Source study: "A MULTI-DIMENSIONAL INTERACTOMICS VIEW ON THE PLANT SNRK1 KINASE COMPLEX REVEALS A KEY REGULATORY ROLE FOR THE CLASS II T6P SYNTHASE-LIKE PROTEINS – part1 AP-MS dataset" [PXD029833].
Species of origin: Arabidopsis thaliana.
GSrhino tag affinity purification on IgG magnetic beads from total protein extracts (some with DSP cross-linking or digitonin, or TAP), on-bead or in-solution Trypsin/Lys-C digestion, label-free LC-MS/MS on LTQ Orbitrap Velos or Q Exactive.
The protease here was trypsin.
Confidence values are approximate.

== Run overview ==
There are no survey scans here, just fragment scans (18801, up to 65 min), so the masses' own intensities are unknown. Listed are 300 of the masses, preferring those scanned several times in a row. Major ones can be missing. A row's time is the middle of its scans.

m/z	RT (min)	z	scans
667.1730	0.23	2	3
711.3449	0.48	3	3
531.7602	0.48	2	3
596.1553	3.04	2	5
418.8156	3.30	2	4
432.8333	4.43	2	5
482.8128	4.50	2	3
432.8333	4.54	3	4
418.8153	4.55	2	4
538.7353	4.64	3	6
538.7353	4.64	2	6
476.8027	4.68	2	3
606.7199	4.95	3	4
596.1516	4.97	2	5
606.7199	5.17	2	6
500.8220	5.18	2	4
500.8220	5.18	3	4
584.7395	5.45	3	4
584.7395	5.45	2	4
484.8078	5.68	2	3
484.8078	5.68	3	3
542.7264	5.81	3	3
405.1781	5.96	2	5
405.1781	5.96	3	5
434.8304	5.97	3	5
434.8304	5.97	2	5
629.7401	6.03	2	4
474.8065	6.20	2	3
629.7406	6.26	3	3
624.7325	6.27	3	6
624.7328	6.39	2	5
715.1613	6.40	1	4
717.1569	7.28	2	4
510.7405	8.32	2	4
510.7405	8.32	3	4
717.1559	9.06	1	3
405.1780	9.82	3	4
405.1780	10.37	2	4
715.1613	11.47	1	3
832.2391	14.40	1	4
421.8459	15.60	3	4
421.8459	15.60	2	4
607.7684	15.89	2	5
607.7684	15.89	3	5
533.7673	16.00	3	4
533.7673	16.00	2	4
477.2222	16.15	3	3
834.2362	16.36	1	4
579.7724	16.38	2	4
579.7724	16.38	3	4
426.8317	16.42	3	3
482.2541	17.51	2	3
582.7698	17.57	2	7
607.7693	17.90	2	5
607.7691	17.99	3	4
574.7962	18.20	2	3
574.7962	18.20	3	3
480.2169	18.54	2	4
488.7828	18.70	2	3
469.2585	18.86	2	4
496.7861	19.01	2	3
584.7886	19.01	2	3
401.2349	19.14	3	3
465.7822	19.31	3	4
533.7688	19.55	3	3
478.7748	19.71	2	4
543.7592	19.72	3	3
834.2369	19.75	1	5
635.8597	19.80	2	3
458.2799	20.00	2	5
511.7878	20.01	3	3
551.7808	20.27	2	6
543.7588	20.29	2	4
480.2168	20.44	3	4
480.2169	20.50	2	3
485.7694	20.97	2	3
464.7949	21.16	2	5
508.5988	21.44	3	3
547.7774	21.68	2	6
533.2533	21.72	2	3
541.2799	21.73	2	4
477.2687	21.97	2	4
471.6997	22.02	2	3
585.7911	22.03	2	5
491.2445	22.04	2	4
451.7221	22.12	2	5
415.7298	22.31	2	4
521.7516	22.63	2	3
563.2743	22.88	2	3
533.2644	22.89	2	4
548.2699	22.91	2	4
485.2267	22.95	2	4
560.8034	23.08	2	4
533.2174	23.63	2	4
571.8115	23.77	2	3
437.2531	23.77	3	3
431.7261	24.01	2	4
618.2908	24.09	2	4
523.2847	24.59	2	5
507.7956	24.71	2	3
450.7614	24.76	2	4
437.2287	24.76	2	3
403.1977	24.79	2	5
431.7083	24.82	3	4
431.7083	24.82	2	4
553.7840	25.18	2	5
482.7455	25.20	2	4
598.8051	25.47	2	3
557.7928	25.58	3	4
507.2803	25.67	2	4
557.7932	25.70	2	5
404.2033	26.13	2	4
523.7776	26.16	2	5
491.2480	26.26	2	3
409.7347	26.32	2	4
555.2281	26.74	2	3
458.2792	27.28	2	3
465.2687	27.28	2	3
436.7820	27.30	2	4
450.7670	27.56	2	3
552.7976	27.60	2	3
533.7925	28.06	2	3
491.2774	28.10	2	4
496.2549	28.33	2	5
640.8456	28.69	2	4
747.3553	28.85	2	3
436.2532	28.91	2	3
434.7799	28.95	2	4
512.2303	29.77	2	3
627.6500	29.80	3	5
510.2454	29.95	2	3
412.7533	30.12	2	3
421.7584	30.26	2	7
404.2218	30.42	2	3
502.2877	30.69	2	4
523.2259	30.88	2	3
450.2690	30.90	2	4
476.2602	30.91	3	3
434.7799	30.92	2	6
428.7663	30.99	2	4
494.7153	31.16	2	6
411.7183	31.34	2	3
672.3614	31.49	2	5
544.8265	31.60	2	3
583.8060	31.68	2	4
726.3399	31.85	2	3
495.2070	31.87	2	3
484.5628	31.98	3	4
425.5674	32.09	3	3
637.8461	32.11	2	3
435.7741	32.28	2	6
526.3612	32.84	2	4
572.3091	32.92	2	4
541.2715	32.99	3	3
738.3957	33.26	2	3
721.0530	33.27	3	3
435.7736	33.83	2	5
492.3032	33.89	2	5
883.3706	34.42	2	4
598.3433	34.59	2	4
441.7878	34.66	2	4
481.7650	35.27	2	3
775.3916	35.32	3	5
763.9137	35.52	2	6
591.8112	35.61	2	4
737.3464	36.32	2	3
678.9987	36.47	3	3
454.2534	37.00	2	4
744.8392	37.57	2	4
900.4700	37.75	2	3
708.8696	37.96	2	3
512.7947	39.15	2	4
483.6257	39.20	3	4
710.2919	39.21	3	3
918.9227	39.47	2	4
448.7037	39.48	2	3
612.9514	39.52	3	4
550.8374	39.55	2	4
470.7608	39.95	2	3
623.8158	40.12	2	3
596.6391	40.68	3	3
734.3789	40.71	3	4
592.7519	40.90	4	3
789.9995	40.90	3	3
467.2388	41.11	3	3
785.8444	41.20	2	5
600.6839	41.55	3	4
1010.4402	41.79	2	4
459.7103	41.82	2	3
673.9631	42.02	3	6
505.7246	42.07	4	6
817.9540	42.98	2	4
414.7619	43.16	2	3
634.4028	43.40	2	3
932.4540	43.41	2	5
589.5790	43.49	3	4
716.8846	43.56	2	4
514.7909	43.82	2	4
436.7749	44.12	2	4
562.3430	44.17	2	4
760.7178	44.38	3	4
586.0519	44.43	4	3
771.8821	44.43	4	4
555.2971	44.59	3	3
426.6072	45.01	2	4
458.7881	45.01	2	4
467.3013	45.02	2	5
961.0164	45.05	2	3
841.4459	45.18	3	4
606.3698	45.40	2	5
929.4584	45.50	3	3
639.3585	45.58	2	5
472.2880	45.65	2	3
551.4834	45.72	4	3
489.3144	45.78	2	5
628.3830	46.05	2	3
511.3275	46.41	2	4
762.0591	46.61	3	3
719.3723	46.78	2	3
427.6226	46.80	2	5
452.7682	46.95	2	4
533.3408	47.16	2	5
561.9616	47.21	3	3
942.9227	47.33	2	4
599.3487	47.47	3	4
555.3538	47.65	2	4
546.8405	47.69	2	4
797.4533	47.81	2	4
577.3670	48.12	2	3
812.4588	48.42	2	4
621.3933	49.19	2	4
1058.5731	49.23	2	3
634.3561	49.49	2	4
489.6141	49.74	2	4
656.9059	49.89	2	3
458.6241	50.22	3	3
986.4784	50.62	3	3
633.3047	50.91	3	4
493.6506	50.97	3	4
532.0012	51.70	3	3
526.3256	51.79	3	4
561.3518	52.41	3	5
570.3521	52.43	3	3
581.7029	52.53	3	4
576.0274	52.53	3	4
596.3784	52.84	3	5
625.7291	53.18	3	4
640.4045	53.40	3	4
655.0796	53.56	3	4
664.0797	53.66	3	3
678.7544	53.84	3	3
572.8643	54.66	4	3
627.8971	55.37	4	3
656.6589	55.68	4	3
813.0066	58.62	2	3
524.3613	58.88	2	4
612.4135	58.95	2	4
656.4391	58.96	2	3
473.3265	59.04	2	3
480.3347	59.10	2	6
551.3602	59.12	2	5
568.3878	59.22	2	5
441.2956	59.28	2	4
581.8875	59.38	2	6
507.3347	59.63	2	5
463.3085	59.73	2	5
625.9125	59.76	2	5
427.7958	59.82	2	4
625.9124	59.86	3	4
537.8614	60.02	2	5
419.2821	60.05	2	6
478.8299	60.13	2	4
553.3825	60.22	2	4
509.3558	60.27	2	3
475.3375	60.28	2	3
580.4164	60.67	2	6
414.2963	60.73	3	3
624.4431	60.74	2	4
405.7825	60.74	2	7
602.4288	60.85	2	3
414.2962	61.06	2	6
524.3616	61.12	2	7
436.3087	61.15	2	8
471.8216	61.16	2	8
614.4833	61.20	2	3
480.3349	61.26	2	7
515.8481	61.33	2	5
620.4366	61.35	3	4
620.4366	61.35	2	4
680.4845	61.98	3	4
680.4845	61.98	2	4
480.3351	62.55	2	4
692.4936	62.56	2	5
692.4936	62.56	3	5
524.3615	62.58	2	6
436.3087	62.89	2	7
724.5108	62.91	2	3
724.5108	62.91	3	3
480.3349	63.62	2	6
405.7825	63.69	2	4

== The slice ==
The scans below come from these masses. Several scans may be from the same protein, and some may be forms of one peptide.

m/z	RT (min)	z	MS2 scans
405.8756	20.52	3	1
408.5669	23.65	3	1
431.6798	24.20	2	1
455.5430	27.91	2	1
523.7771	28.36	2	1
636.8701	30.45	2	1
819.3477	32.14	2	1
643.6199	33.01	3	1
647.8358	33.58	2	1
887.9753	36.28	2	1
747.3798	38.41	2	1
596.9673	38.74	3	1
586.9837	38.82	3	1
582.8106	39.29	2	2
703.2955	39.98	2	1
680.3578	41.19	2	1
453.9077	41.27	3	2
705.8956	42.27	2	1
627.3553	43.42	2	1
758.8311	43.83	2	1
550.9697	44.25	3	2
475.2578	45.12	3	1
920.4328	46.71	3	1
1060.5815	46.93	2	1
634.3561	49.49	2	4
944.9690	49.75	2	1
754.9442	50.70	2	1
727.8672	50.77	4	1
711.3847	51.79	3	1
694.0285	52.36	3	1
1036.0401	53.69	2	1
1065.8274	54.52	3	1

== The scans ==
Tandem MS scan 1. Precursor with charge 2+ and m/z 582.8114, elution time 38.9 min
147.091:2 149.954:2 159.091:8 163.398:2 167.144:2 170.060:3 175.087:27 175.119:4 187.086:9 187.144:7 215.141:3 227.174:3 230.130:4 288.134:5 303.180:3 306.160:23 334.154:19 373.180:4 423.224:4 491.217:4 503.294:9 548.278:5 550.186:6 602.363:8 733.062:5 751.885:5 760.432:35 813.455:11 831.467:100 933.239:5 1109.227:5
Proposed peptide: FWAGTVISQR
P(correct): 99%
Not ruled out: nothing close
Assigned peaks:
147.091 2 n/a
149.954 2 n/a
159.091 8 Imm-W
163.398 2 n/a
167.144 2 n/a
170.060 3 n/a
175.087 27 n/a
175.119 4 y1
187.086 9 n/a
187.144 7 n/a
215.141 3 n/a
227.174 3 n/a
230.130 4 n/a
288.134 5 n/a
303.180 3 y2
306.160 23 a2
334.154 19 b2
373.180 4 y3-17
423.224 4 n/a
491.217 4 n/a
503.294 9 y4
548.278 5 n/a
550.186 6 n/a
602.363 8 y5
733.062 5 n/a
751.885 5 n/a
760.432 35 y7
813.455 11 y8-18
831.467 100 y8
933.239 5 n/a
1109.227 5 n/a

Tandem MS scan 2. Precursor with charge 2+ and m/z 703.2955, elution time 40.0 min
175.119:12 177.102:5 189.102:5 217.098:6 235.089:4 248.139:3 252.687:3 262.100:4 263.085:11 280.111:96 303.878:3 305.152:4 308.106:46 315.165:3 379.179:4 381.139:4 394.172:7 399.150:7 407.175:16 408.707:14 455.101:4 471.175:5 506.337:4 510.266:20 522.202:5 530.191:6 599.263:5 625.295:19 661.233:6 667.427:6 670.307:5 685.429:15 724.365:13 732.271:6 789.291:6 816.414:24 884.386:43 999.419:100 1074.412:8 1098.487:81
Proposed peptide: C[Carbamidomethyl]FVDC[Carbamidomethyl]VDSFTR
P(correct): 99%
Not ruled out: nothing close
Assigned peaks:
175.119 12 y1
177.102 5 n/a
189.102 5 n/a
217.098 6 n/a
235.089 4 n/a
248.139 3 n/a
252.687 3 n/a
262.100 4 n/a
263.085 11 n/a
280.111 96 a2
303.878 3 n/a
305.152 4 n/a
308.106 46 b2
315.165 3 n/a
379.179 4 a3
381.139 4 n/a
394.172 7 n/a
399.150 7 n/a
407.175 16 b3
408.707 14 n/a
455.101 4 n/a
471.175 5 n/a
506.337 4 n/a
510.266 20 y4
522.202 5 b4
530.191 6 n/a
599.263 5 n/a
625.295 19 y5
661.233 6 n/a
667.427 6 n/a
670.307 5 n/a
685.429 15 n/a
724.365 13 y6
732.271 6 n/a
789.291 6 n/a
816.414 24 n/a
884.386 43 y7
999.419 100 y8
1074.412 8 n/a
1098.487 81 y9

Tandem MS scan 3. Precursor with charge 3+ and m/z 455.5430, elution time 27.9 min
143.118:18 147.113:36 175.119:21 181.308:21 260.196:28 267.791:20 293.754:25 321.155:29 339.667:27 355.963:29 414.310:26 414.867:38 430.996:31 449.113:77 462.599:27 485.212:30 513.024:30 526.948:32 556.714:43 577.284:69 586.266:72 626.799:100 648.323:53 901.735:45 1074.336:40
Proposed peptide: AFHETMADSDLK
P(correct): 99%
Not ruled out: nothing close
Assigned peaks:
143.118 18 n/a
147.113 36 y1
175.119 21 n/a
181.308 21 n/a
260.196 28 y2
267.791 20 n/a
293.754 25 n/a
321.155 29 n/a
339.667 27 n/a
355.963 29 n/a
414.310 26 n/a
414.867 38 n/a
430.996 31 n/a
449.113 77 n/a
462.599 27 n/a
485.212 30 b4
513.024 30 n/a
526.948 32 n/a
556.714 43 n/a
577.284 69 y5
586.266 72 b5
626.799 100 n/a
648.323 53 y6
901.735 45 n/a
1074.336 40 n/a

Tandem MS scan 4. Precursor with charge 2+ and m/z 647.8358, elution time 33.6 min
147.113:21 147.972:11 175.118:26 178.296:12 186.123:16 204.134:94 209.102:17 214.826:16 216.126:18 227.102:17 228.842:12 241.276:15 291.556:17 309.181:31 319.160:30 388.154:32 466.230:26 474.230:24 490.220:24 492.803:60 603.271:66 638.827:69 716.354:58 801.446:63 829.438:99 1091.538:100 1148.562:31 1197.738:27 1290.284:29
Proposed peptide: RTSEELIFDGK
P(correct): 99%
Not ruled out: nothing close
Assigned peaks:
147.113 21 y1
147.972 11 n/a
175.118 26 n/a
178.296 12 n/a
186.123 16 y2-18
204.134 94 y2
209.102 17 n/a
214.826 16 n/a
216.126 18 n/a
227.102 17 n/a
228.842 12 n/a
241.276 15 n/a
291.556 17 n/a
309.181 31 n/a
319.160 30 y3
388.154 32 n/a
466.230 26 y4
474.230 24 b4
490.220 24 n/a
492.803 60 n/a
603.271 66 b5
638.827 69 precursor-18^2
716.354 58 b6
801.446 63 a7
829.438 99 b7
1091.538 100 b9
1148.562 31 b10
1197.738 27 n/a
1290.284 29 n/a

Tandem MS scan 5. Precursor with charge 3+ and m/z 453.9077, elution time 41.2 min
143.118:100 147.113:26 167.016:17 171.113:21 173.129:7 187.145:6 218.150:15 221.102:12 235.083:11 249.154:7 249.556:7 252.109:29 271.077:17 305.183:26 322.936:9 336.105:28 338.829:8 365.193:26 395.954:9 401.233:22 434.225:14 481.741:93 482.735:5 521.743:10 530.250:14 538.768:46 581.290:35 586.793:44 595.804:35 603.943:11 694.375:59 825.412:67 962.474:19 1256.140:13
Proposed peptide: GLINHMLFESAK
P(correct): 99%
Not ruled out: nothing close
Assigned peaks:
143.118 100 a2
147.113 26 y1
167.016 17 n/a
171.113 21 b2
173.129 7 n/a
187.145 6 n/a
218.150 15 y2
221.102 12 n/a
235.083 11 n/a
249.154 7 n/a
249.556 7 n/a
252.109 29 internal-NH
271.077 17 n/a
305.183 26 y3
322.936 9 n/a
336.105 28 n/a
338.829 8 n/a
365.193 26 internal-INH
395.954 9 n/a
401.233 22 n/a
434.225 14 y4
481.741 93 y8^2
482.735 5 n/a
521.743 10 n/a
530.250 14 y9-17^2
538.768 46 y9^2
581.290 35 y5
586.793 44 y10-17^2
595.804 35 n/a
603.943 11 n/a
694.375 59 y6
825.412 67 y7
962.474 19 y8
1256.140 13 n/a

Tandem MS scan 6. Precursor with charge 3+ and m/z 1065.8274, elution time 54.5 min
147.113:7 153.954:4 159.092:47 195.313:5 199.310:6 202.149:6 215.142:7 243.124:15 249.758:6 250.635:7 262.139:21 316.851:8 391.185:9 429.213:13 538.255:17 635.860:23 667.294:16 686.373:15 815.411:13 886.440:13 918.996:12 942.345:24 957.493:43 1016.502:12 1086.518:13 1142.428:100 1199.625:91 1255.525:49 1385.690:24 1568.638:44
Proposed peptide: KIEDSIEAAIEWLEANQLAEC[Carbamidomethyl]DEFEDK
P(correct): 99%
Not ruled out: nothing close
Assigned peaks:
147.113 7 y1
153.954 4 n/a
159.092 47 Imm-W
195.313 5 n/a
199.310 6 n/a
202.149 6 n/a
215.142 7 n/a
243.124 15 n/a
249.758 6 n/a
250.635 7 n/a
262.139 21 y2
316.851 8 n/a
391.185 9 y3
429.213 13 internal-IEW
538.255 17 y4
635.860 23 n/a
667.294 16 y5
686.373 15 b6
815.411 13 b7
886.440 13 b8
918.996 12 n/a
942.345 24 y7
957.493 43 b9
1016.502 12 n/a
1086.518 13 n/a
1142.428 100 y9
1199.625 91 b11
1255.525 49 y10
1385.690 24 b12
1568.638 44 y13

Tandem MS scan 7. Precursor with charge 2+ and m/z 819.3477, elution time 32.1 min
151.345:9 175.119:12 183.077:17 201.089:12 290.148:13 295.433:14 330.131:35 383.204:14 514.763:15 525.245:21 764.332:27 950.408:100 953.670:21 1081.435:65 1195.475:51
Proposed peptide: EAELNMGENSC[Carbamidomethyl]IDR
P(correct): 99%
Not ruled out: nothing close
Assigned peaks:
151.345 9 n/a
175.119 12 y1
183.077 17 b2-18
201.089 12 b2
290.148 13 y2
295.433 14 n/a
330.131 35 b3
383.204 14 n/a
514.763 15 n/a
525.245 21 n/a
764.332 27 y6
950.408 100 y8
953.670 21 n/a
1081.435 65 y9
1195.475 51 y10

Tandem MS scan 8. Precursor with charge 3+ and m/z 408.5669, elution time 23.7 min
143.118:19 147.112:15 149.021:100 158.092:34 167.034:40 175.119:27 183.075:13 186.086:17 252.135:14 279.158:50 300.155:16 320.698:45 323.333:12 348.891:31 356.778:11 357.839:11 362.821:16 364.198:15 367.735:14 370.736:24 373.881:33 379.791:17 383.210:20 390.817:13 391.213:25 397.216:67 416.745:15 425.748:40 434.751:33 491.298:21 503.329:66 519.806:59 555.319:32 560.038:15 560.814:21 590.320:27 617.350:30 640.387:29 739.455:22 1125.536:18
Proposed peptide: NAGLEVHSLKR
P(correct): 99%
Not ruled out: nothing close
Assigned peaks:
143.118 19 n/a
147.112 15 n/a
149.021 100 n/a
158.092 34 a2
167.034 40 n/a
175.119 27 y1
183.075 13 n/a
186.086 17 b2
252.135 14 n/a
279.158 50 n/a
300.155 16 internal-GLE
320.698 45 y5^2
323.333 12 n/a
348.891 31 n/a
356.778 11 n/a
357.839 11 n/a
362.821 16 n/a
364.198 15 n/a
367.735 14 n/a
370.736 24 n/a
373.881 33 n/a
379.791 17 n/a
383.210 20 n/a
390.817 13 n/a
391.213 25 n/a
397.216 67 n/a
416.745 15 n/a
425.748 40 y7-18^2
434.751 33 y7^2
491.298 21 y8^2
503.329 66 y4
519.806 59 y9^2
555.319 32 y10^2
560.038 15 n/a
560.814 21 n/a
590.320 27 n/a
617.350 30 n/a
640.387 29 y5
739.455 22 y6
1125.536 18 n/a

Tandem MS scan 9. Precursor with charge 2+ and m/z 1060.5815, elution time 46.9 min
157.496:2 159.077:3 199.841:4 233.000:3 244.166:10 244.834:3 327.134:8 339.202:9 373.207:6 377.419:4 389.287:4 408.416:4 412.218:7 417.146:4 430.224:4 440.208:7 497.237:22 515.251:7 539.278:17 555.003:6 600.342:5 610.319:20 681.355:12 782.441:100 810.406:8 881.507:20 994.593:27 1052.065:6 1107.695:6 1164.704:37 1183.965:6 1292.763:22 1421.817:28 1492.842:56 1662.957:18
Proposed peptide: EGTGLGIAEQGILVPLQAEPK
P(correct): 99%
Not ruled out: nothing close
Assigned peaks:
157.496 2 n/a
159.077 3 a2
199.841 4 n/a
233.000 3 n/a
244.166 10 y2
244.834 3 n/a
327.134 8 b4-18
339.202 9 internal-PLQ
373.207 6 y3
377.419 4 n/a
389.287 4 n/a
408.416 4 n/a
412.218 7 n/a
417.146 4 n/a
430.224 4 n/a
440.208 7 b5-18
497.237 22 b6-18
515.251 7 b6
539.278 17 n/a
555.003 6 n/a
600.342 5 n/a
610.319 20 b7-18
681.355 12 b8-18
782.441 100 y7
810.406 8 b9-18
881.507 20 y8
994.593 27 y9
1052.065 6 precursor-17^2
1107.695 6 y10
1164.704 37 y11
1183.965 6 n/a
1292.763 22 y12
1421.817 28 y13
1492.842 56 y14
1662.957 18 y16

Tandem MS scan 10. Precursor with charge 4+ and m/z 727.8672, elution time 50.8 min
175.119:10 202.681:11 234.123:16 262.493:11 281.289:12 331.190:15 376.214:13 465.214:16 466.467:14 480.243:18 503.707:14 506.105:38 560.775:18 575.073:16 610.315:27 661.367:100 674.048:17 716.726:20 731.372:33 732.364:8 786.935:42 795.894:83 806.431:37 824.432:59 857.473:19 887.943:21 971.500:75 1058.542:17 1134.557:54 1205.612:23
Proposed peptide: HAQQKEPMIGVNQELAYFYPELFR
P(correct): 90%
Not ruled out: nothing close
Assigned peaks:
175.119 10 y1
202.681 11 n/a
234.123 16 n/a
262.493 11 n/a
281.289 12 n/a
331.190 15 y5^2
376.214 13 n/a
465.214 16 b4
466.467 14 n/a
480.243 18 n/a
503.707 14 n/a
506.105 38 n/a
560.775 18 b10^2
575.073 16 n/a
610.315 27 b11^2
661.367 100 y5
674.048 17 n/a
716.726 20 n/a
731.372 33 b13^2
732.364 8 n/a
786.935 42 n/a
795.894 83 b14^2
806.431 37 y6-18
824.432 59 y6
857.473 19 n/a
887.943 21 b16^2
971.500 75 y7
1058.542 17 n/a
1134.557 54 y8
1205.612 23 y9

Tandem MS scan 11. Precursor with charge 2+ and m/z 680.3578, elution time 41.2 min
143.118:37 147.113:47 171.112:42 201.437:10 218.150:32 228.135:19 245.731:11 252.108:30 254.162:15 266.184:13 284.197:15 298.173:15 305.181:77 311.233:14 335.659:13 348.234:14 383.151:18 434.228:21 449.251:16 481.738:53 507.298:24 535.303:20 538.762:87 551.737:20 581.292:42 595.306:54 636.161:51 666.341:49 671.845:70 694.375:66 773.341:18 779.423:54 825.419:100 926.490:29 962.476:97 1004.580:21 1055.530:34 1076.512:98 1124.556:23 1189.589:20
The same neutral mass as scan 5, at another charge and at about the same time. Shared peaks include scan 5's y3, y4, y5, y6, y7, y8, y8^2 and y9^2.
Proposed peptide: GLINHMLFESAK
P(correct): 99%
Not ruled out: nothing close
Assigned peaks:
143.118 37 a2
147.113 47 y1
171.112 42 b2
201.437 10 n/a
218.150 32 y2
228.135 19 internal-IN
245.731 11 n/a
252.108 30 internal-NH
254.162 15 n/a
266.184 13 b3-18
284.197 15 b3
298.173 15 n/a
305.181 77 y3
311.233 14 n/a
335.659 13 n/a
348.234 14 n/a
383.151 18 internal-NHM
434.228 21 y4
449.251 16 n/a
481.738 53 y8^2
507.298 24 n/a
535.303 20 b5
538.762 87 y9^2
551.737 20 n/a
581.292 42 y5
595.306 54 y10^2
636.161 51 n/a
666.341 49 b6
671.845 70 precursor-17^2
694.375 66 y6
773.341 18 n/a
779.423 54 b7
825.419 100 y7
926.490 29 b8
962.476 97 y8
1004.580 21 n/a
1055.530 34 b9
1076.512 98 y9
1124.556 23 b10-18
1189.589 20 y10

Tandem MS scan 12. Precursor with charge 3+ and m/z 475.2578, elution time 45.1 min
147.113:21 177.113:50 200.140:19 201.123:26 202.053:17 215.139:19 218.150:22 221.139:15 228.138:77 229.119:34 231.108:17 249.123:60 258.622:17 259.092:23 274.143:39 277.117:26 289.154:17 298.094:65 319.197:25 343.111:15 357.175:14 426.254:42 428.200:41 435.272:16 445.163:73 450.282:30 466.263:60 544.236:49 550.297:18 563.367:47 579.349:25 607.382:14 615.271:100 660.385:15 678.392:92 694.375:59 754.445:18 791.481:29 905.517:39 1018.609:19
Proposed peptide: FEELNIDLFRK
P(correct): 99%
Not ruled out: nothing close
Assigned peaks:
147.113 21 y1
177.113 50 n/a
200.140 19 n/a
201.123 26 n/a
202.053 17 n/a
215.139 19 n/a
218.150 22 n/a
221.139 15 n/a
228.138 77 n/a
229.119 34 n/a
231.108 17 n/a
249.123 60 a2
258.622 17 n/a
259.092 23 n/a
274.143 39 n/a
277.117 26 b2
289.154 17 n/a
298.094 65 n/a
319.197 25 n/a
343.111 15 n/a
357.175 14 internal-ELN
426.254 42 n/a
428.200 41 n/a
435.272 16 n/a
445.163 73 n/a
450.282 30 y3
466.263 60 n/a
544.236 49 n/a
550.297 18 n/a
563.367 47 y4
579.349 25 n/a
607.382 14 n/a
615.271 100 b5-18
660.385 15 y5-18
678.392 92 y5
694.375 59 n/a
754.445 18 n/a
791.481 29 y6
905.517 39 y7
1018.609 19 y8

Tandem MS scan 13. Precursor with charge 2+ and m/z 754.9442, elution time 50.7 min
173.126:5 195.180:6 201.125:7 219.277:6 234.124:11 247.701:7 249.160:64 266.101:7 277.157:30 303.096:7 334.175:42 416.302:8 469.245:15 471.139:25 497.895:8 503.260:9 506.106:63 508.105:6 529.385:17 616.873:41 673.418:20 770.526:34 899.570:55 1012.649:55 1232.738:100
Proposed peptide: YLGYLEQLLRLK
P(correct): 99%
Not ruled out: nothing close
Assigned peaks:
173.126 5 n/a
195.180 6 n/a
201.125 7 n/a
219.277 6 n/a
234.124 11 n/a
247.701 7 n/a
249.160 64 a2
266.101 7 n/a
277.157 30 b2
303.096 7 n/a
334.175 42 b3
416.302 8 y3
469.245 15 n/a
471.139 25 n/a
497.895 8 n/a
503.260 9 n/a
506.106 63 n/a
508.105 6 n/a
529.385 17 y4
616.873 41 y10^2
673.418 20 y11^2
770.526 34 y6
899.570 55 y7
1012.649 55 y8
1232.738 100 y10

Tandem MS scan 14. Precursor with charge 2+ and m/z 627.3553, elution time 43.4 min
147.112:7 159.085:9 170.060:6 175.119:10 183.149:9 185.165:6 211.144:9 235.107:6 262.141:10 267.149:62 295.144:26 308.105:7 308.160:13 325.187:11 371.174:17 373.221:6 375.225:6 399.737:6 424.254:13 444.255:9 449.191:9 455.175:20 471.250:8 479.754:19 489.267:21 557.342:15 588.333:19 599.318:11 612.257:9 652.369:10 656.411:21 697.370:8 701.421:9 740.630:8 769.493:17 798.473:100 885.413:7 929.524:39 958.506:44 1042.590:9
Proposed peptide: NPLC[Carbamidomethyl]LVLAPTR
P(correct): 99%
Not ruled out: nothing close
Assigned peaks:
147.112 7 n/a
159.085 9 n/a
170.060 6 n/a
175.119 10 y1
183.149 9 n/a
185.165 6 n/a
211.144 9 n/a
235.107 6 n/a
262.141 10 n/a
267.149 62 n/a
295.144 26 n/a
308.105 7 n/a
308.160 13 b3-17
325.187 11 b3
371.174 17 internal-PLC[Carbamidomethyl]
373.221 6 y3
375.225 6 n/a
399.737 6 n/a
424.254 13 n/a
444.255 9 y4
449.191 9 n/a
455.175 20 n/a
471.250 8 n/a
479.754 19 n/a
489.267 21 n/a
557.342 15 y5
588.333 19 n/a
599.318 11 n/a
612.257 9 n/a
652.369 10 n/a
656.411 21 y6
697.370 8 b6
701.421 9 n/a
740.630 8 n/a
769.493 17 y7
798.473 100 n/a
885.413 7 n/a
929.524 39 y8
958.506 44 n/a
1042.590 9 n/a

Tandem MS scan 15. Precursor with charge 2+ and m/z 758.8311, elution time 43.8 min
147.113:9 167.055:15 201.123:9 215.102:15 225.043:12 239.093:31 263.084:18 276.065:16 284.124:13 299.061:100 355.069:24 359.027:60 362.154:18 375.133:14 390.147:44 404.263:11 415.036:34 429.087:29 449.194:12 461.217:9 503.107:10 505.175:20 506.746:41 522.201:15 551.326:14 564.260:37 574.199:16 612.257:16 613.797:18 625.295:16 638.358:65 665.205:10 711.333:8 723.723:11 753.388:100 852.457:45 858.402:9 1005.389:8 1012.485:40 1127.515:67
Proposed peptide: C[Pyro-carbamidomethyl]FVDC[Carbamidomethyl]VDSFTRK
P(correct): 75%
Not ruled out: nothing close
Assigned peaks:
147.113 9 y1
167.055 15 n/a
201.123 9 n/a
215.102 15 internal-VD
225.043 12 n/a
239.093 31 n/a
263.084 18 a2
276.065 16 internal-DC[Carbamidomethyl]
284.124 13 n/a
299.061 100 n/a
355.069 24 n/a
359.027 60 n/a
362.154 18 a3
375.133 14 internal-VDC[Carbamidomethyl]
390.147 44 b3
404.263 11 y3
415.036 34 n/a
429.087 29 n/a
449.194 12 n/a
461.217 9 n/a
503.107 10 n/a
505.175 20 b4
506.746 41 y8^2
522.201 15 internal-FVDC[Carbamidomethyl]
551.326 14 y4
564.260 37 y9^2
574.199 16 n/a
612.257 16 n/a
613.797 18 y10^2
625.295 16 n/a
638.358 65 y5
665.205 10 b5
711.333 8 n/a
723.723 11 n/a
753.388 100 y6
852.457 45 y7
858.402 9 n/a
1005.389 8 n/a
1012.485 40 y8
1127.515 67 y9

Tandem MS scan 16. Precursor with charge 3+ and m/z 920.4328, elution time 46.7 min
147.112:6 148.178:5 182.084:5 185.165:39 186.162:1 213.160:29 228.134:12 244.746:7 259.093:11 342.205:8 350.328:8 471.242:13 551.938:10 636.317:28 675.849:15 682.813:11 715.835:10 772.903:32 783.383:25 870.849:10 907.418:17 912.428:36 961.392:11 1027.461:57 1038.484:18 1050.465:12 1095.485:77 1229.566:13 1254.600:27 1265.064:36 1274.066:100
Proposed peptide: VLEEVDTDRDGYINLDEFSTLC[Carbamidomethyl]R
P(correct): 90%
Not ruled out: nothing close
Assigned peaks:
147.112 6 n/a
148.178 5 n/a
182.084 5 n/a
185.165 39 a2
186.162 1 n/a
213.160 29 b2
228.134 12 internal-IN
244.746 7 n/a
259.093 11 internal-EE
342.205 8 b3
350.328 8 n/a
471.242 13 b4
551.938 10 n/a
636.317 28 y5
675.849 15 n/a
682.813 11 n/a
715.835 10 n/a
772.903 32 n/a
783.383 25 y6
870.849 10 n/a
907.418 17 n/a
912.428 36 y7
961.392 11 n/a
1027.461 57 y8
1038.484 18 n/a
1050.465 12 n/a
1095.485 77 y18^2
1229.566 13 b11
1254.600 27 y10
1265.064 36 y21-18^2
1274.066 100 y21^2

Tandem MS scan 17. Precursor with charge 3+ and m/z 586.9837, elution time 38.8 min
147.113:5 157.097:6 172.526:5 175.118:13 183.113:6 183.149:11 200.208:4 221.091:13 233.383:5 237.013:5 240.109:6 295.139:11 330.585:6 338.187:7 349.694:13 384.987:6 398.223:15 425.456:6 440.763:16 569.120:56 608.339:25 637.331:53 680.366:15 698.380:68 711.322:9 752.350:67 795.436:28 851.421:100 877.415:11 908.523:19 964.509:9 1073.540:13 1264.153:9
Proposed peptide: VGLKGQDPIVDGELYR
P(correct): 99%
Not ruled out: nothing close
Assigned peaks:
147.113 5 n/a
157.097 6 b2
172.526 5 n/a
175.118 13 y1
183.113 6 n/a
183.149 11 n/a
200.208 4 n/a
221.091 13 n/a
233.383 5 n/a
237.013 5 n/a
240.109 6 n/a
295.139 11 n/a
330.585 6 n/a
338.187 7 y2
349.694 13 b7^2
384.987 6 n/a
398.223 15 b8^2
425.456 6 n/a
440.763 16 n/a
569.120 56 n/a
608.339 25 n/a
637.331 53 y5
680.366 15 b7-18
698.380 68 b7
711.322 9 n/a
752.350 67 y6
795.436 28 b8
851.421 100 y7
877.415 11 n/a
908.523 19 b9
964.509 9 y8
1073.540 13 n/a
1264.153 9 n/a

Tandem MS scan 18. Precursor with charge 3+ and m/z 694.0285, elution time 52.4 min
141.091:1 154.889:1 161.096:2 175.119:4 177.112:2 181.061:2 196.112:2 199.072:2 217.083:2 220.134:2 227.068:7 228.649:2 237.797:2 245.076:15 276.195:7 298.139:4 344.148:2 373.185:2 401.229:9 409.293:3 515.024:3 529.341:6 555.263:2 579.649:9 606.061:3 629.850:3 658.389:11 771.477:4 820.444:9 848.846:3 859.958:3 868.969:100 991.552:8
Proposed peptide: EDVPSERYLGYLEQLLR
P(correct): 99%
Not ruled out: nothing close
Assigned peaks:
141.091 1 n/a
154.889 1 n/a
161.096 2 n/a
175.119 4 y1
177.112 2 n/a
181.061 2 n/a
196.112 2 n/a
199.072 2 n/a
217.083 2 a2
220.134 2 n/a
227.068 7 b2-18
228.649 2 n/a
237.797 2 n/a
245.076 15 b2
276.195 7 n/a
298.139 4 n/a
344.148 2 b3
373.185 2 internal-SER
401.229 9 n/a
409.293 3 n/a
515.024 3 n/a
529.341 6 y4
555.263 2 n/a
579.649 9 y14^3
606.061 3 n/a
629.850 3 n/a
658.389 11 y5
771.477 4 y6
820.444 9 y13^2
848.846 3 n/a
859.958 3 y14-18^2
868.969 100 y14^2
991.552 8 y8

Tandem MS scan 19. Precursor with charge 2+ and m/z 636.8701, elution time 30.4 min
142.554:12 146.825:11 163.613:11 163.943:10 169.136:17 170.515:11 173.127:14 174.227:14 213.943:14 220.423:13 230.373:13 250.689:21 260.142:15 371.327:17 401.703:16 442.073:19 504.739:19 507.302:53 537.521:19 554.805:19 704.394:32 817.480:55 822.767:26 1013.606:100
Proposed peptide: MKPVIGTVVSNK
P(correct): 70%
Not ruled out: nothing close
Assigned peaks:
142.554 12 n/a
146.825 11 n/a
163.613 11 n/a
163.943 10 n/a
169.136 17 n/a
170.515 11 n/a
173.127 14 n/a
174.227 14 n/a
213.943 14 n/a
220.423 13 n/a
230.373 13 n/a
250.689 21 n/a
260.142 15 b2
371.327 17 n/a
401.703 16 n/a
442.073 19 n/a
504.739 19 n/a
507.302 53 y10^2
537.521 19 n/a
554.805 19 b11-18^2
704.394 32 y7
817.480 55 y8
822.767 26 n/a
1013.606 100 y10

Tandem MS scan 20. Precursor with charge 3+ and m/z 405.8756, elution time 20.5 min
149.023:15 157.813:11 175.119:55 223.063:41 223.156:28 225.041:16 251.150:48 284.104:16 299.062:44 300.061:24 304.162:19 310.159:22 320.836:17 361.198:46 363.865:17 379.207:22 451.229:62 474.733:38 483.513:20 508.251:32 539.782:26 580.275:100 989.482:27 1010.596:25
Proposed peptide: HLQEKEFER
P(correct): 99%
Not ruled out: nothing close
Assigned peaks:
149.023 15 n/a
157.813 11 n/a
175.119 55 y1
223.063 41 n/a
223.156 28 a2
225.041 16 n/a
251.150 48 b2
284.104 16 n/a
299.062 44 n/a
300.061 24 n/a
304.162 19 y2
310.159 22 b5-17^2
320.836 17 n/a
361.198 46 b3-18
363.865 17 n/a
379.207 22 b3
451.229 62 y3
474.733 38 y7-17^2
483.513 20 n/a
508.251 32 b4
539.782 26 y8^2
580.275 100 y4
989.482 27 n/a
1010.596 25 n/a

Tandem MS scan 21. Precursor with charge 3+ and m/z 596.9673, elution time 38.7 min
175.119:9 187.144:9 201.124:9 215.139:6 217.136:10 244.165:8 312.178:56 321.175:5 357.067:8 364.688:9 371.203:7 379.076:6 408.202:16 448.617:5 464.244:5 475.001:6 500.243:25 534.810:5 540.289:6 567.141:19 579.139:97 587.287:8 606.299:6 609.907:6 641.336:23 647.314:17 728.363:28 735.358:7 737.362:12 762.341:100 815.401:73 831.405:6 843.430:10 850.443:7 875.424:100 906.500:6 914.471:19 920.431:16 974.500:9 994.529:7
Proposed peptide: RVDEFN[Deamidated]LVSSTIDHR
P(correct): 99%
Not ruled out: nothing close
Assigned peaks:
175.119 9 y1
187.144 9 internal-TI-28
201.124 9 n/a
215.139 6 internal-TI
217.136 10 n/a
244.165 8 n/a
312.178 56 y2
321.175 5 y5^2
357.067 8 n/a
364.688 9 y6^2
371.203 7 b3
379.076 6 n/a
408.202 16 y7^2
448.617 5 n/a
464.244 5 n/a
475.001 6 n/a
500.243 25 b4
534.810 5 n/a
540.289 6 y4
567.141 19 n/a
579.139 97 n/a
587.287 8 n/a
606.299 6 n/a
609.907 6 n/a
641.336 23 y5
647.314 17 b5
728.363 28 y6
735.358 7 n/a
737.362 12 n/a
762.341 100 b6
815.401 73 y7
831.405 6 n/a
843.430 10 n/a
850.443 7 n/a
875.424 100 b7
906.500 6 n/a
914.471 19 y8
920.431 16 n/a
974.500 9 b8
994.529 7 n/a

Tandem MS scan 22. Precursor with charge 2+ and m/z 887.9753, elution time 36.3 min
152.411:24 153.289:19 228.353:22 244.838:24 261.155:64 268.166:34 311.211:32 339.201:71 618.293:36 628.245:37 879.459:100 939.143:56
Proposed peptide: GPLAVNTRPSSSFSINK
P(correct): 60%
Not ruled out: nothing close
Assigned peaks:
152.411 24 n/a
153.289 19 n/a
228.353 22 n/a
244.838 24 n/a
261.155 64 y2
268.166 34 b3
311.211 32 n/a
339.201 71 b4
618.293 36 n/a
628.245 37 n/a
879.459 100 precursor-17^2
939.143 56 n/a

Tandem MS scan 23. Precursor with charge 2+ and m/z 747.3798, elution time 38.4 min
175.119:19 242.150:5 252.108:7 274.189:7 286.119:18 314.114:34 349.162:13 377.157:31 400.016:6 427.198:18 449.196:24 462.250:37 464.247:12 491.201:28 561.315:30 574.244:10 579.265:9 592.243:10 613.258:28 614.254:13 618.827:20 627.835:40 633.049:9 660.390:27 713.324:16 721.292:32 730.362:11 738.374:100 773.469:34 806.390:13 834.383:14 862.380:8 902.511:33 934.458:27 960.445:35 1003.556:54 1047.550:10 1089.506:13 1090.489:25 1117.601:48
Proposed peptide: [Gln->pyro-Glu]-QQHNTELVVGMVR
P(correct): 99%
Not ruled out: nothing close
Assigned peaks:
175.119 19 y1
242.150 5 n/a
252.108 7 internal-HN
274.189 7 y2
286.119 18 n/a
314.114 34 n/a
349.162 13 a3
377.157 31 b3
400.016 6 n/a
427.198 18 n/a
449.196 24 n/a
462.250 37 y4
464.247 12 n/a
491.201 28 b4
561.315 30 y5
574.244 10 b5-18
579.265 9 n/a
592.243 10 b5
613.258 28 n/a
614.254 13 n/a
618.827 20 y11-18^2
627.835 40 y11^2
633.049 9 n/a
660.390 27 y6
713.324 16 n/a
721.292 32 b6
730.362 11 n/a
738.374 100 precursor-18^2
773.469 34 y7
806.390 13 n/a
834.383 14 b7
862.380 8 n/a
902.511 33 y8
934.458 27 n/a
960.445 35 n/a
1003.556 54 y9
1047.550 10 n/a
1089.506 13 n/a
1090.489 25 n/a
1117.601 48 y10

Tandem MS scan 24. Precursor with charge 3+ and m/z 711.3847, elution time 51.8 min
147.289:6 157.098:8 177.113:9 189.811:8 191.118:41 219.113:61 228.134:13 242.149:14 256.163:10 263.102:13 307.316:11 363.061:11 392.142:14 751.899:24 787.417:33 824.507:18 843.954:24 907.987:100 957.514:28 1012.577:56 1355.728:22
Proposed peptide: FAVGALAFDEVSTAVEHLKK
P(correct): 90%
Not ruled out: nothing close
Assigned peaks:
147.289 6 n/a
157.098 8 internal-VG
177.113 9 n/a
189.811 8 n/a
191.118 41 a2
219.113 61 b2
228.134 13 internal-AVG
242.149 14 internal-GAL
256.163 10 n/a
263.102 13 internal-FD
307.316 11 n/a
363.061 11 n/a
392.142 14 n/a
751.899 24 y13^2
787.417 33 y14^2
824.507 18 y7
843.954 24 y15^2
907.987 100 y17^2
957.514 28 y18^2
1012.577 56 y9
1355.728 22 y12

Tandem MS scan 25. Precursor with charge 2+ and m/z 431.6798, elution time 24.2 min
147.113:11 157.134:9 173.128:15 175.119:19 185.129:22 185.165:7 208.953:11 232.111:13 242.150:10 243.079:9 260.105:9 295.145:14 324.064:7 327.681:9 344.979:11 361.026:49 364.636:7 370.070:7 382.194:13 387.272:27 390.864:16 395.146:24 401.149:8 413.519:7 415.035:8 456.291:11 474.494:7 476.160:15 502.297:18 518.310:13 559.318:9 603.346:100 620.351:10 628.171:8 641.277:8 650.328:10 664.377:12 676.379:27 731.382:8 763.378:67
Proposed peptide: unidentified

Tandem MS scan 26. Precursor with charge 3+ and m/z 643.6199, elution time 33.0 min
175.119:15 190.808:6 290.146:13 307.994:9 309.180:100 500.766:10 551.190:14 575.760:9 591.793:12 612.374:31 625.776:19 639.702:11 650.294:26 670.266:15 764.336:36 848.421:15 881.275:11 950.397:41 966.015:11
Against scan 7, the neutral mass is about 291.16 Da heavier. Shared peaks include that scan's y1, y2, y6 and y8.
Proposed peptide: YKEAELNMGENSC[Carbamidomethyl]IDR
P(correct): 90%
Not ruled out: nothing close
Assigned peaks:
175.119 15 y1
190.808 6 n/a
290.146 13 y2
307.994 9 n/a
309.180 100 n/a
500.766 10 n/a
551.190 14 n/a
575.760 9 n/a
591.793 12 n/a
612.374 31 n/a
625.776 19 n/a
639.702 11 n/a
650.294 26 y5
670.266 15 n/a
764.336 36 y6
848.421 15 b7
881.275 11 n/a
950.397 41 y8
966.015 11 n/a

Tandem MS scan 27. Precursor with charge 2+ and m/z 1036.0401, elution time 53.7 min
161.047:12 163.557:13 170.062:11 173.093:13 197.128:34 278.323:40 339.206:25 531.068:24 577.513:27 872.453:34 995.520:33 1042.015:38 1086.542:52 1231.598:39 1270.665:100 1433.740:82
Proposed peptide: VPIQEAYAISNSLYDLFK
P(correct): 90%
Not ruled out: nothing close
Assigned peaks:
161.047 12 n/a
163.557 13 n/a
170.062 11 n/a
173.093 13 n/a
197.128 34 b2
278.323 40 n/a
339.206 25 n/a
531.068 24 n/a
577.513 27 n/a
872.453 34 b8
995.520 33 n/a
1042.015 38 n/a
1086.542 52 y9
1231.598 39 n/a
1270.665 100 y11
1433.740 82 y12

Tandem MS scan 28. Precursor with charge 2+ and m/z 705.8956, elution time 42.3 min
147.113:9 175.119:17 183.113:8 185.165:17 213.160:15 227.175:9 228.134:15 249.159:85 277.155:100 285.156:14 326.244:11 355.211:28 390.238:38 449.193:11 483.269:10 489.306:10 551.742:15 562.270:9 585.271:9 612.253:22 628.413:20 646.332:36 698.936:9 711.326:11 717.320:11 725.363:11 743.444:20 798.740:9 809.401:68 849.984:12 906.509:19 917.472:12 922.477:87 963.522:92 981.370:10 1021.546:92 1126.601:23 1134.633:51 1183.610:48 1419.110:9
Proposed peptide: YLIVLYYQHAK
P(correct): 99%
Not ruled out: nothing close
Assigned peaks:
147.113 9 y1
175.119 17 n/a
183.113 8 n/a
185.165 17 internal-IV-28
213.160 15 internal-IV
227.175 9 internal-LI
228.134 15 n/a
249.159 85 a2
277.155 100 b2
285.156 14 n/a
326.244 11 internal-LIV
355.211 28 y3
390.238 38 b3
449.193 11 n/a
483.269 10 y4
489.306 10 b4
551.742 15 n/a
562.270 9 n/a
585.271 9 n/a
612.253 22 n/a
628.413 20 n/a
646.332 36 y5
698.936 9 n/a
711.326 11 n/a
717.320 11 n/a
725.363 11 n/a
743.444 20 n/a
798.740 9 n/a
809.401 68 y6
849.984 12 n/a
906.509 19 n/a
917.472 12 n/a
922.477 87 y7
963.522 92 n/a
981.370 10 n/a
1021.546 92 y8
1126.601 23 n/a
1134.633 51 y9
1183.610 48 n/a
1419.110 9 n/a

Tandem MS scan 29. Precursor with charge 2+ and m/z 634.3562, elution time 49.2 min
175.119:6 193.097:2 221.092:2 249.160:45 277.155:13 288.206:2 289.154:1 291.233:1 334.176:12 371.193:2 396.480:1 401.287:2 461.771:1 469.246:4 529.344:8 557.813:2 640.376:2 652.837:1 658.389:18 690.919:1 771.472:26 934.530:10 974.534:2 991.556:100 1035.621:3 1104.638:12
Relative to scan 13, the neutral mass is about 241.18 Da lighter. Recurring here: scan 13's b2 and b3. Moved by the same mass: scan 13's y4 to 288.21 (y2 here), y6 to 529.34 (y4 here), y7 to 658.39 (y5 here), y8 to 771.47 (y6 here), y10 to 991.56 (y8 here).
Proposed peptide: YLGYLEQLLR
P(correct): 99%
Not ruled out: nothing close
Assigned peaks:
175.119 6 y1
193.097 2 internal-GY-28
221.092 2 internal-GY
249.160 45 a2
277.155 13 b2
288.206 2 y2
289.154 1 n/a
291.233 1 n/a
334.176 12 b3
371.193 2 internal-LEQ
396.480 1 n/a
401.287 2 y3
461.771 1 n/a
469.246 4 n/a
529.344 8 y4
557.813 2 n/a
640.376 2 y5-18
652.837 1 n/a
658.389 18 y5
690.919 1 n/a
771.472 26 y6
934.530 10 y7
974.534 2 y8-17
991.556 100 y8
1035.621 3 n/a
1104.638 12 y9

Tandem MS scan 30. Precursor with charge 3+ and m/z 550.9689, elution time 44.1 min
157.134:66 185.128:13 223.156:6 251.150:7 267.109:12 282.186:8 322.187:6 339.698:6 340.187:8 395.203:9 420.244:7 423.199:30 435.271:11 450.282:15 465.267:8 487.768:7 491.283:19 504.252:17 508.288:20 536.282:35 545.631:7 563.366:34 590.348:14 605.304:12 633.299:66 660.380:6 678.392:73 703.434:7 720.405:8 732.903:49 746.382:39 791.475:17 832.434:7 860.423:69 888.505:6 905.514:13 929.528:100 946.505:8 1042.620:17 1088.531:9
Against scan 12, this peptide measures about 227.13 Da heavier. The peaks in common include scan 12's y3, y4, y5, y6 and y7. Moved by the same mass: scan 12's b2 to 504.25 (b4 here).
Proposed peptide: ARFEELNIDLFRK
P(correct): 99%
Not ruled out: nothing close
Assigned peaks:
157.134 66 n/a
185.128 13 n/a
223.156 6 n/a
251.150 7 n/a
267.109 12 n/a
282.186 8 y4^2
322.187 6 n/a
339.698 6 y5^2
340.187 8 n/a
395.203 9 n/a
420.244 7 n/a
423.199 30 n/a
435.271 11 n/a
450.282 15 y3
465.267 8 n/a
487.768 7 n/a
491.283 19 n/a
504.252 17 b4
508.288 20 n/a
536.282 35 n/a
545.631 7 n/a
563.366 34 y4
590.348 14 n/a
605.304 12 a5
633.299 66 b5
660.380 6 y5-18
678.392 73 y5
703.434 7 n/a
720.405 8 n/a
732.903 49 n/a
746.382 39 b6
791.475 17 y6
832.434 7 n/a
860.423 69 b7
888.505 6 n/a
905.514 13 y7
929.528 100 n/a
946.505 8 n/a
1042.620 17 n/a
1088.531 9 b9
Looks chimeric with: AIGVEHIPELVASSVK [z=3] - b2 at 185.13 | y4 at 420.24 | y5 at 491.28 | y6 at 590.35 | y7 at 703.43 | b7 at 720.41 | y9 at 929.53

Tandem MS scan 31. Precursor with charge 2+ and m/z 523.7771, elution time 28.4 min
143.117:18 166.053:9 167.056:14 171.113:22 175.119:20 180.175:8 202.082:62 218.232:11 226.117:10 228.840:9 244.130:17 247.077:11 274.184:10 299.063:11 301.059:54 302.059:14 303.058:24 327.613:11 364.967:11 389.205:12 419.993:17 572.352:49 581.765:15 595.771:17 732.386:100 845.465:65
Proposed peptide: SNIC[Carbamidomethyl]ANIVR
P(correct): 90%
Not ruled out: nothing close
Assigned peaks:
143.117 18 n/a
166.053 9 n/a
167.056 14 n/a
171.113 22 n/a
175.119 20 y1
180.175 8 n/a
202.082 62 b2
218.232 11 n/a
226.117 10 n/a
228.840 9 n/a
244.130 17 n/a
247.077 11 n/a
274.184 10 y2
299.063 11 n/a
301.059 54 n/a
302.059 14 n/a
303.058 24 n/a
327.613 11 n/a
364.967 11 n/a
389.205 12 n/a
419.993 17 n/a
572.352 49 y5
581.765 15 n/a
595.771 17 n/a
732.386 100 y6
845.465 65 y7

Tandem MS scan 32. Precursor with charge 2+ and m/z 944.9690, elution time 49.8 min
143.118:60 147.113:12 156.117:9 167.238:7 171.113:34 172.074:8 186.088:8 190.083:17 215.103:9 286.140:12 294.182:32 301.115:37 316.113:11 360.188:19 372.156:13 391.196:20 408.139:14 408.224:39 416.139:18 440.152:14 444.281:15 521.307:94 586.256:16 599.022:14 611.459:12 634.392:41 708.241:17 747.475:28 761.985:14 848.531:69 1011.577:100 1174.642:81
Proposed peptide: AVDGQDEYYTLILNFK
P(correct): 99%
Not ruled out: nothing close
Assigned peaks:
143.118 60 a2
147.113 12 y1
156.117 9 n/a
167.238 7 n/a
171.113 34 b2
172.074 8 n/a
186.088 8 internal-GQ
190.083 17 n/a
215.103 9 internal-VD
286.140 12 b3
294.182 32 y2
301.115 37 internal-DGQ
316.113 11 n/a
360.188 19 n/a
372.156 13 n/a
391.196 20 y3-17
408.139 14 internal-DEY
408.224 39 y3
416.139 18 internal-DGQD
440.152 14 n/a
444.281 15 n/a
521.307 94 y4
586.256 16 n/a
599.022 14 n/a
611.459 12 n/a
634.392 41 y5
708.241 17 n/a
747.475 28 y6
761.985 14 n/a
848.531 69 y7
1011.577 100 y8
1174.642 81 y9

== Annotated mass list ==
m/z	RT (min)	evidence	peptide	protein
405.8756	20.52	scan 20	HLQEKEFER	G-patch domain-containing protein (Q9FNN4)
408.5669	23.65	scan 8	NAGLEVHSLKR	SVR1
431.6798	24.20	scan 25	unknown	-
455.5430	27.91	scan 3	AFHETMADSDLK	RPN1A
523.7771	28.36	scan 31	SNIC[Carbamidomethyl]ANIVR	At1g51650
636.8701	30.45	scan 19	MKPVIGTVVSNK (uncertain)	Small ribosomal subunit protein uS17c (A0A654EH23), if the peptide is right
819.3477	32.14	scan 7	EAELNMGENSC[Carbamidomethyl]IDR	TIM10
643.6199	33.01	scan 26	YKEAELNMGENSC[Carbamidomethyl]IDR	TIM10
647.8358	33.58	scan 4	RTSEELIFDGK	SVR1
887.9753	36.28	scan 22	GPLAVNTRPSSSFSINK (uncertain)	ALY3, if the peptide is right
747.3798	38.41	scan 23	[Gln->pyro-Glu]-QQHNTELVVGMVR	hypothetical protein (A0A384L5T1)
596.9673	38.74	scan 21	RVDEFN[Deamidated]LVSSTIDHR	KIN10
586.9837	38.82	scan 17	VGLKGQDPIVDGELYR	BOB1
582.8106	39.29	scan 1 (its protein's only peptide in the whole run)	FWAGTVISQR	OSB2 (or a close relative) (rests on one peptide)
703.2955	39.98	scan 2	C[Carbamidomethyl]FVDC[Carbamidomethyl]VDSFTR	TIM9
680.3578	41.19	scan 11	GLINHMLFESAK	hypothetical protein (A0A384L5T1)
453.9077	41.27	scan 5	GLINHMLFESAK	hypothetical protein (A0A384L5T1)
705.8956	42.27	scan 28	YLIVLYYQHAK	At5g12190
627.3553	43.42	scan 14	NPLC[Carbamidomethyl]LVLAPTR	RH53
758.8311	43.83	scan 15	C[Pyro-carbamidomethyl]FVDC[Carbamidomethyl]VDSFTRK (uncertain)	TIM9, if the peptide is right
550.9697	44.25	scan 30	ARFEELNIDLFRK	HSP70-3
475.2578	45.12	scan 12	FEELNIDLFRK	HSP70-3
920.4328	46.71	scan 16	VLEEVDTDRDGYINLDEFSTLC[Carbamidomethyl]R	CML27
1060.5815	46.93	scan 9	EGTGLGIAEQGILVPLQAEPK	G-patch domain-containing protein (Q9FNN4)
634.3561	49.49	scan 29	YLGYLEQLLR	CSN1S1 of Bos taurus, a contaminant
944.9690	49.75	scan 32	AVDGQDEYYTLILNFK	DJA6
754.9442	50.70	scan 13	YLGYLEQLLRLK	CSN1S1 of Bos taurus, a contaminant
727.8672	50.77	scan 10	HAQQKEPMIGVNQELAYFYPELFR	CSN1S1 of Bos taurus, a contaminant
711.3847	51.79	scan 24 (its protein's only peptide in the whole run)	FAVGALAFDEVSTAVEHLKK	LIP5 (rests on one peptide)
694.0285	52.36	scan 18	EDVPSERYLGYLEQLLR	CSN1S1 of Bos taurus, a contaminant
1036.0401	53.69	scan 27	VPIQEAYAISNSLYDLFK	hypothetical protein (A0A178W7B5)
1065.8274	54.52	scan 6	KIEDSIEAAIEWLEANQLAEC[Carbamidomethyl]DEFEDK	HSP70-3

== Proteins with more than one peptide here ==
- Scans 4 and 8: 2 peptides of Putative ribosomal large subunit pseudouridine synthase SVR1, chloroplastic (SVR1, Q8L960). These scans cover residues 175-185 and 368-378 of its 410 residues.
- Scans 5, 11 and 23: 2 peptides of hypothetical protein (At3g17300, A0A384L5T1). These scans cover residues 33-45 and 70-81 of its 91 residues.
- Scans 6, 12 and 30: 3 peptides of Heat shock 70 kDa protein 3 (HSP70-3, O65719). These scans cover residues 306-318 and 575-601 of its 649 residues.
- Scans 7 and 26: 2 peptides of Mitochondrial import inner membrane translocase subunit TIM10 (TIM10, Q9ZW33). These scans cover residues 45-60 of its 83 residues.
- Scans 9 and 20: 2 peptides of G-patch domain-containing protein (Q9FNN4). These scans cover residues 31-51 and 97-105 of its 471 residues.
- Scans 10, 13, 18 and 29: 4 peptides of Alpha-S1-casein (CSN1S1, P02662, Bos taurus), a common contaminant. These scans cover residues 99-117 and 143-166 of its 214 residues.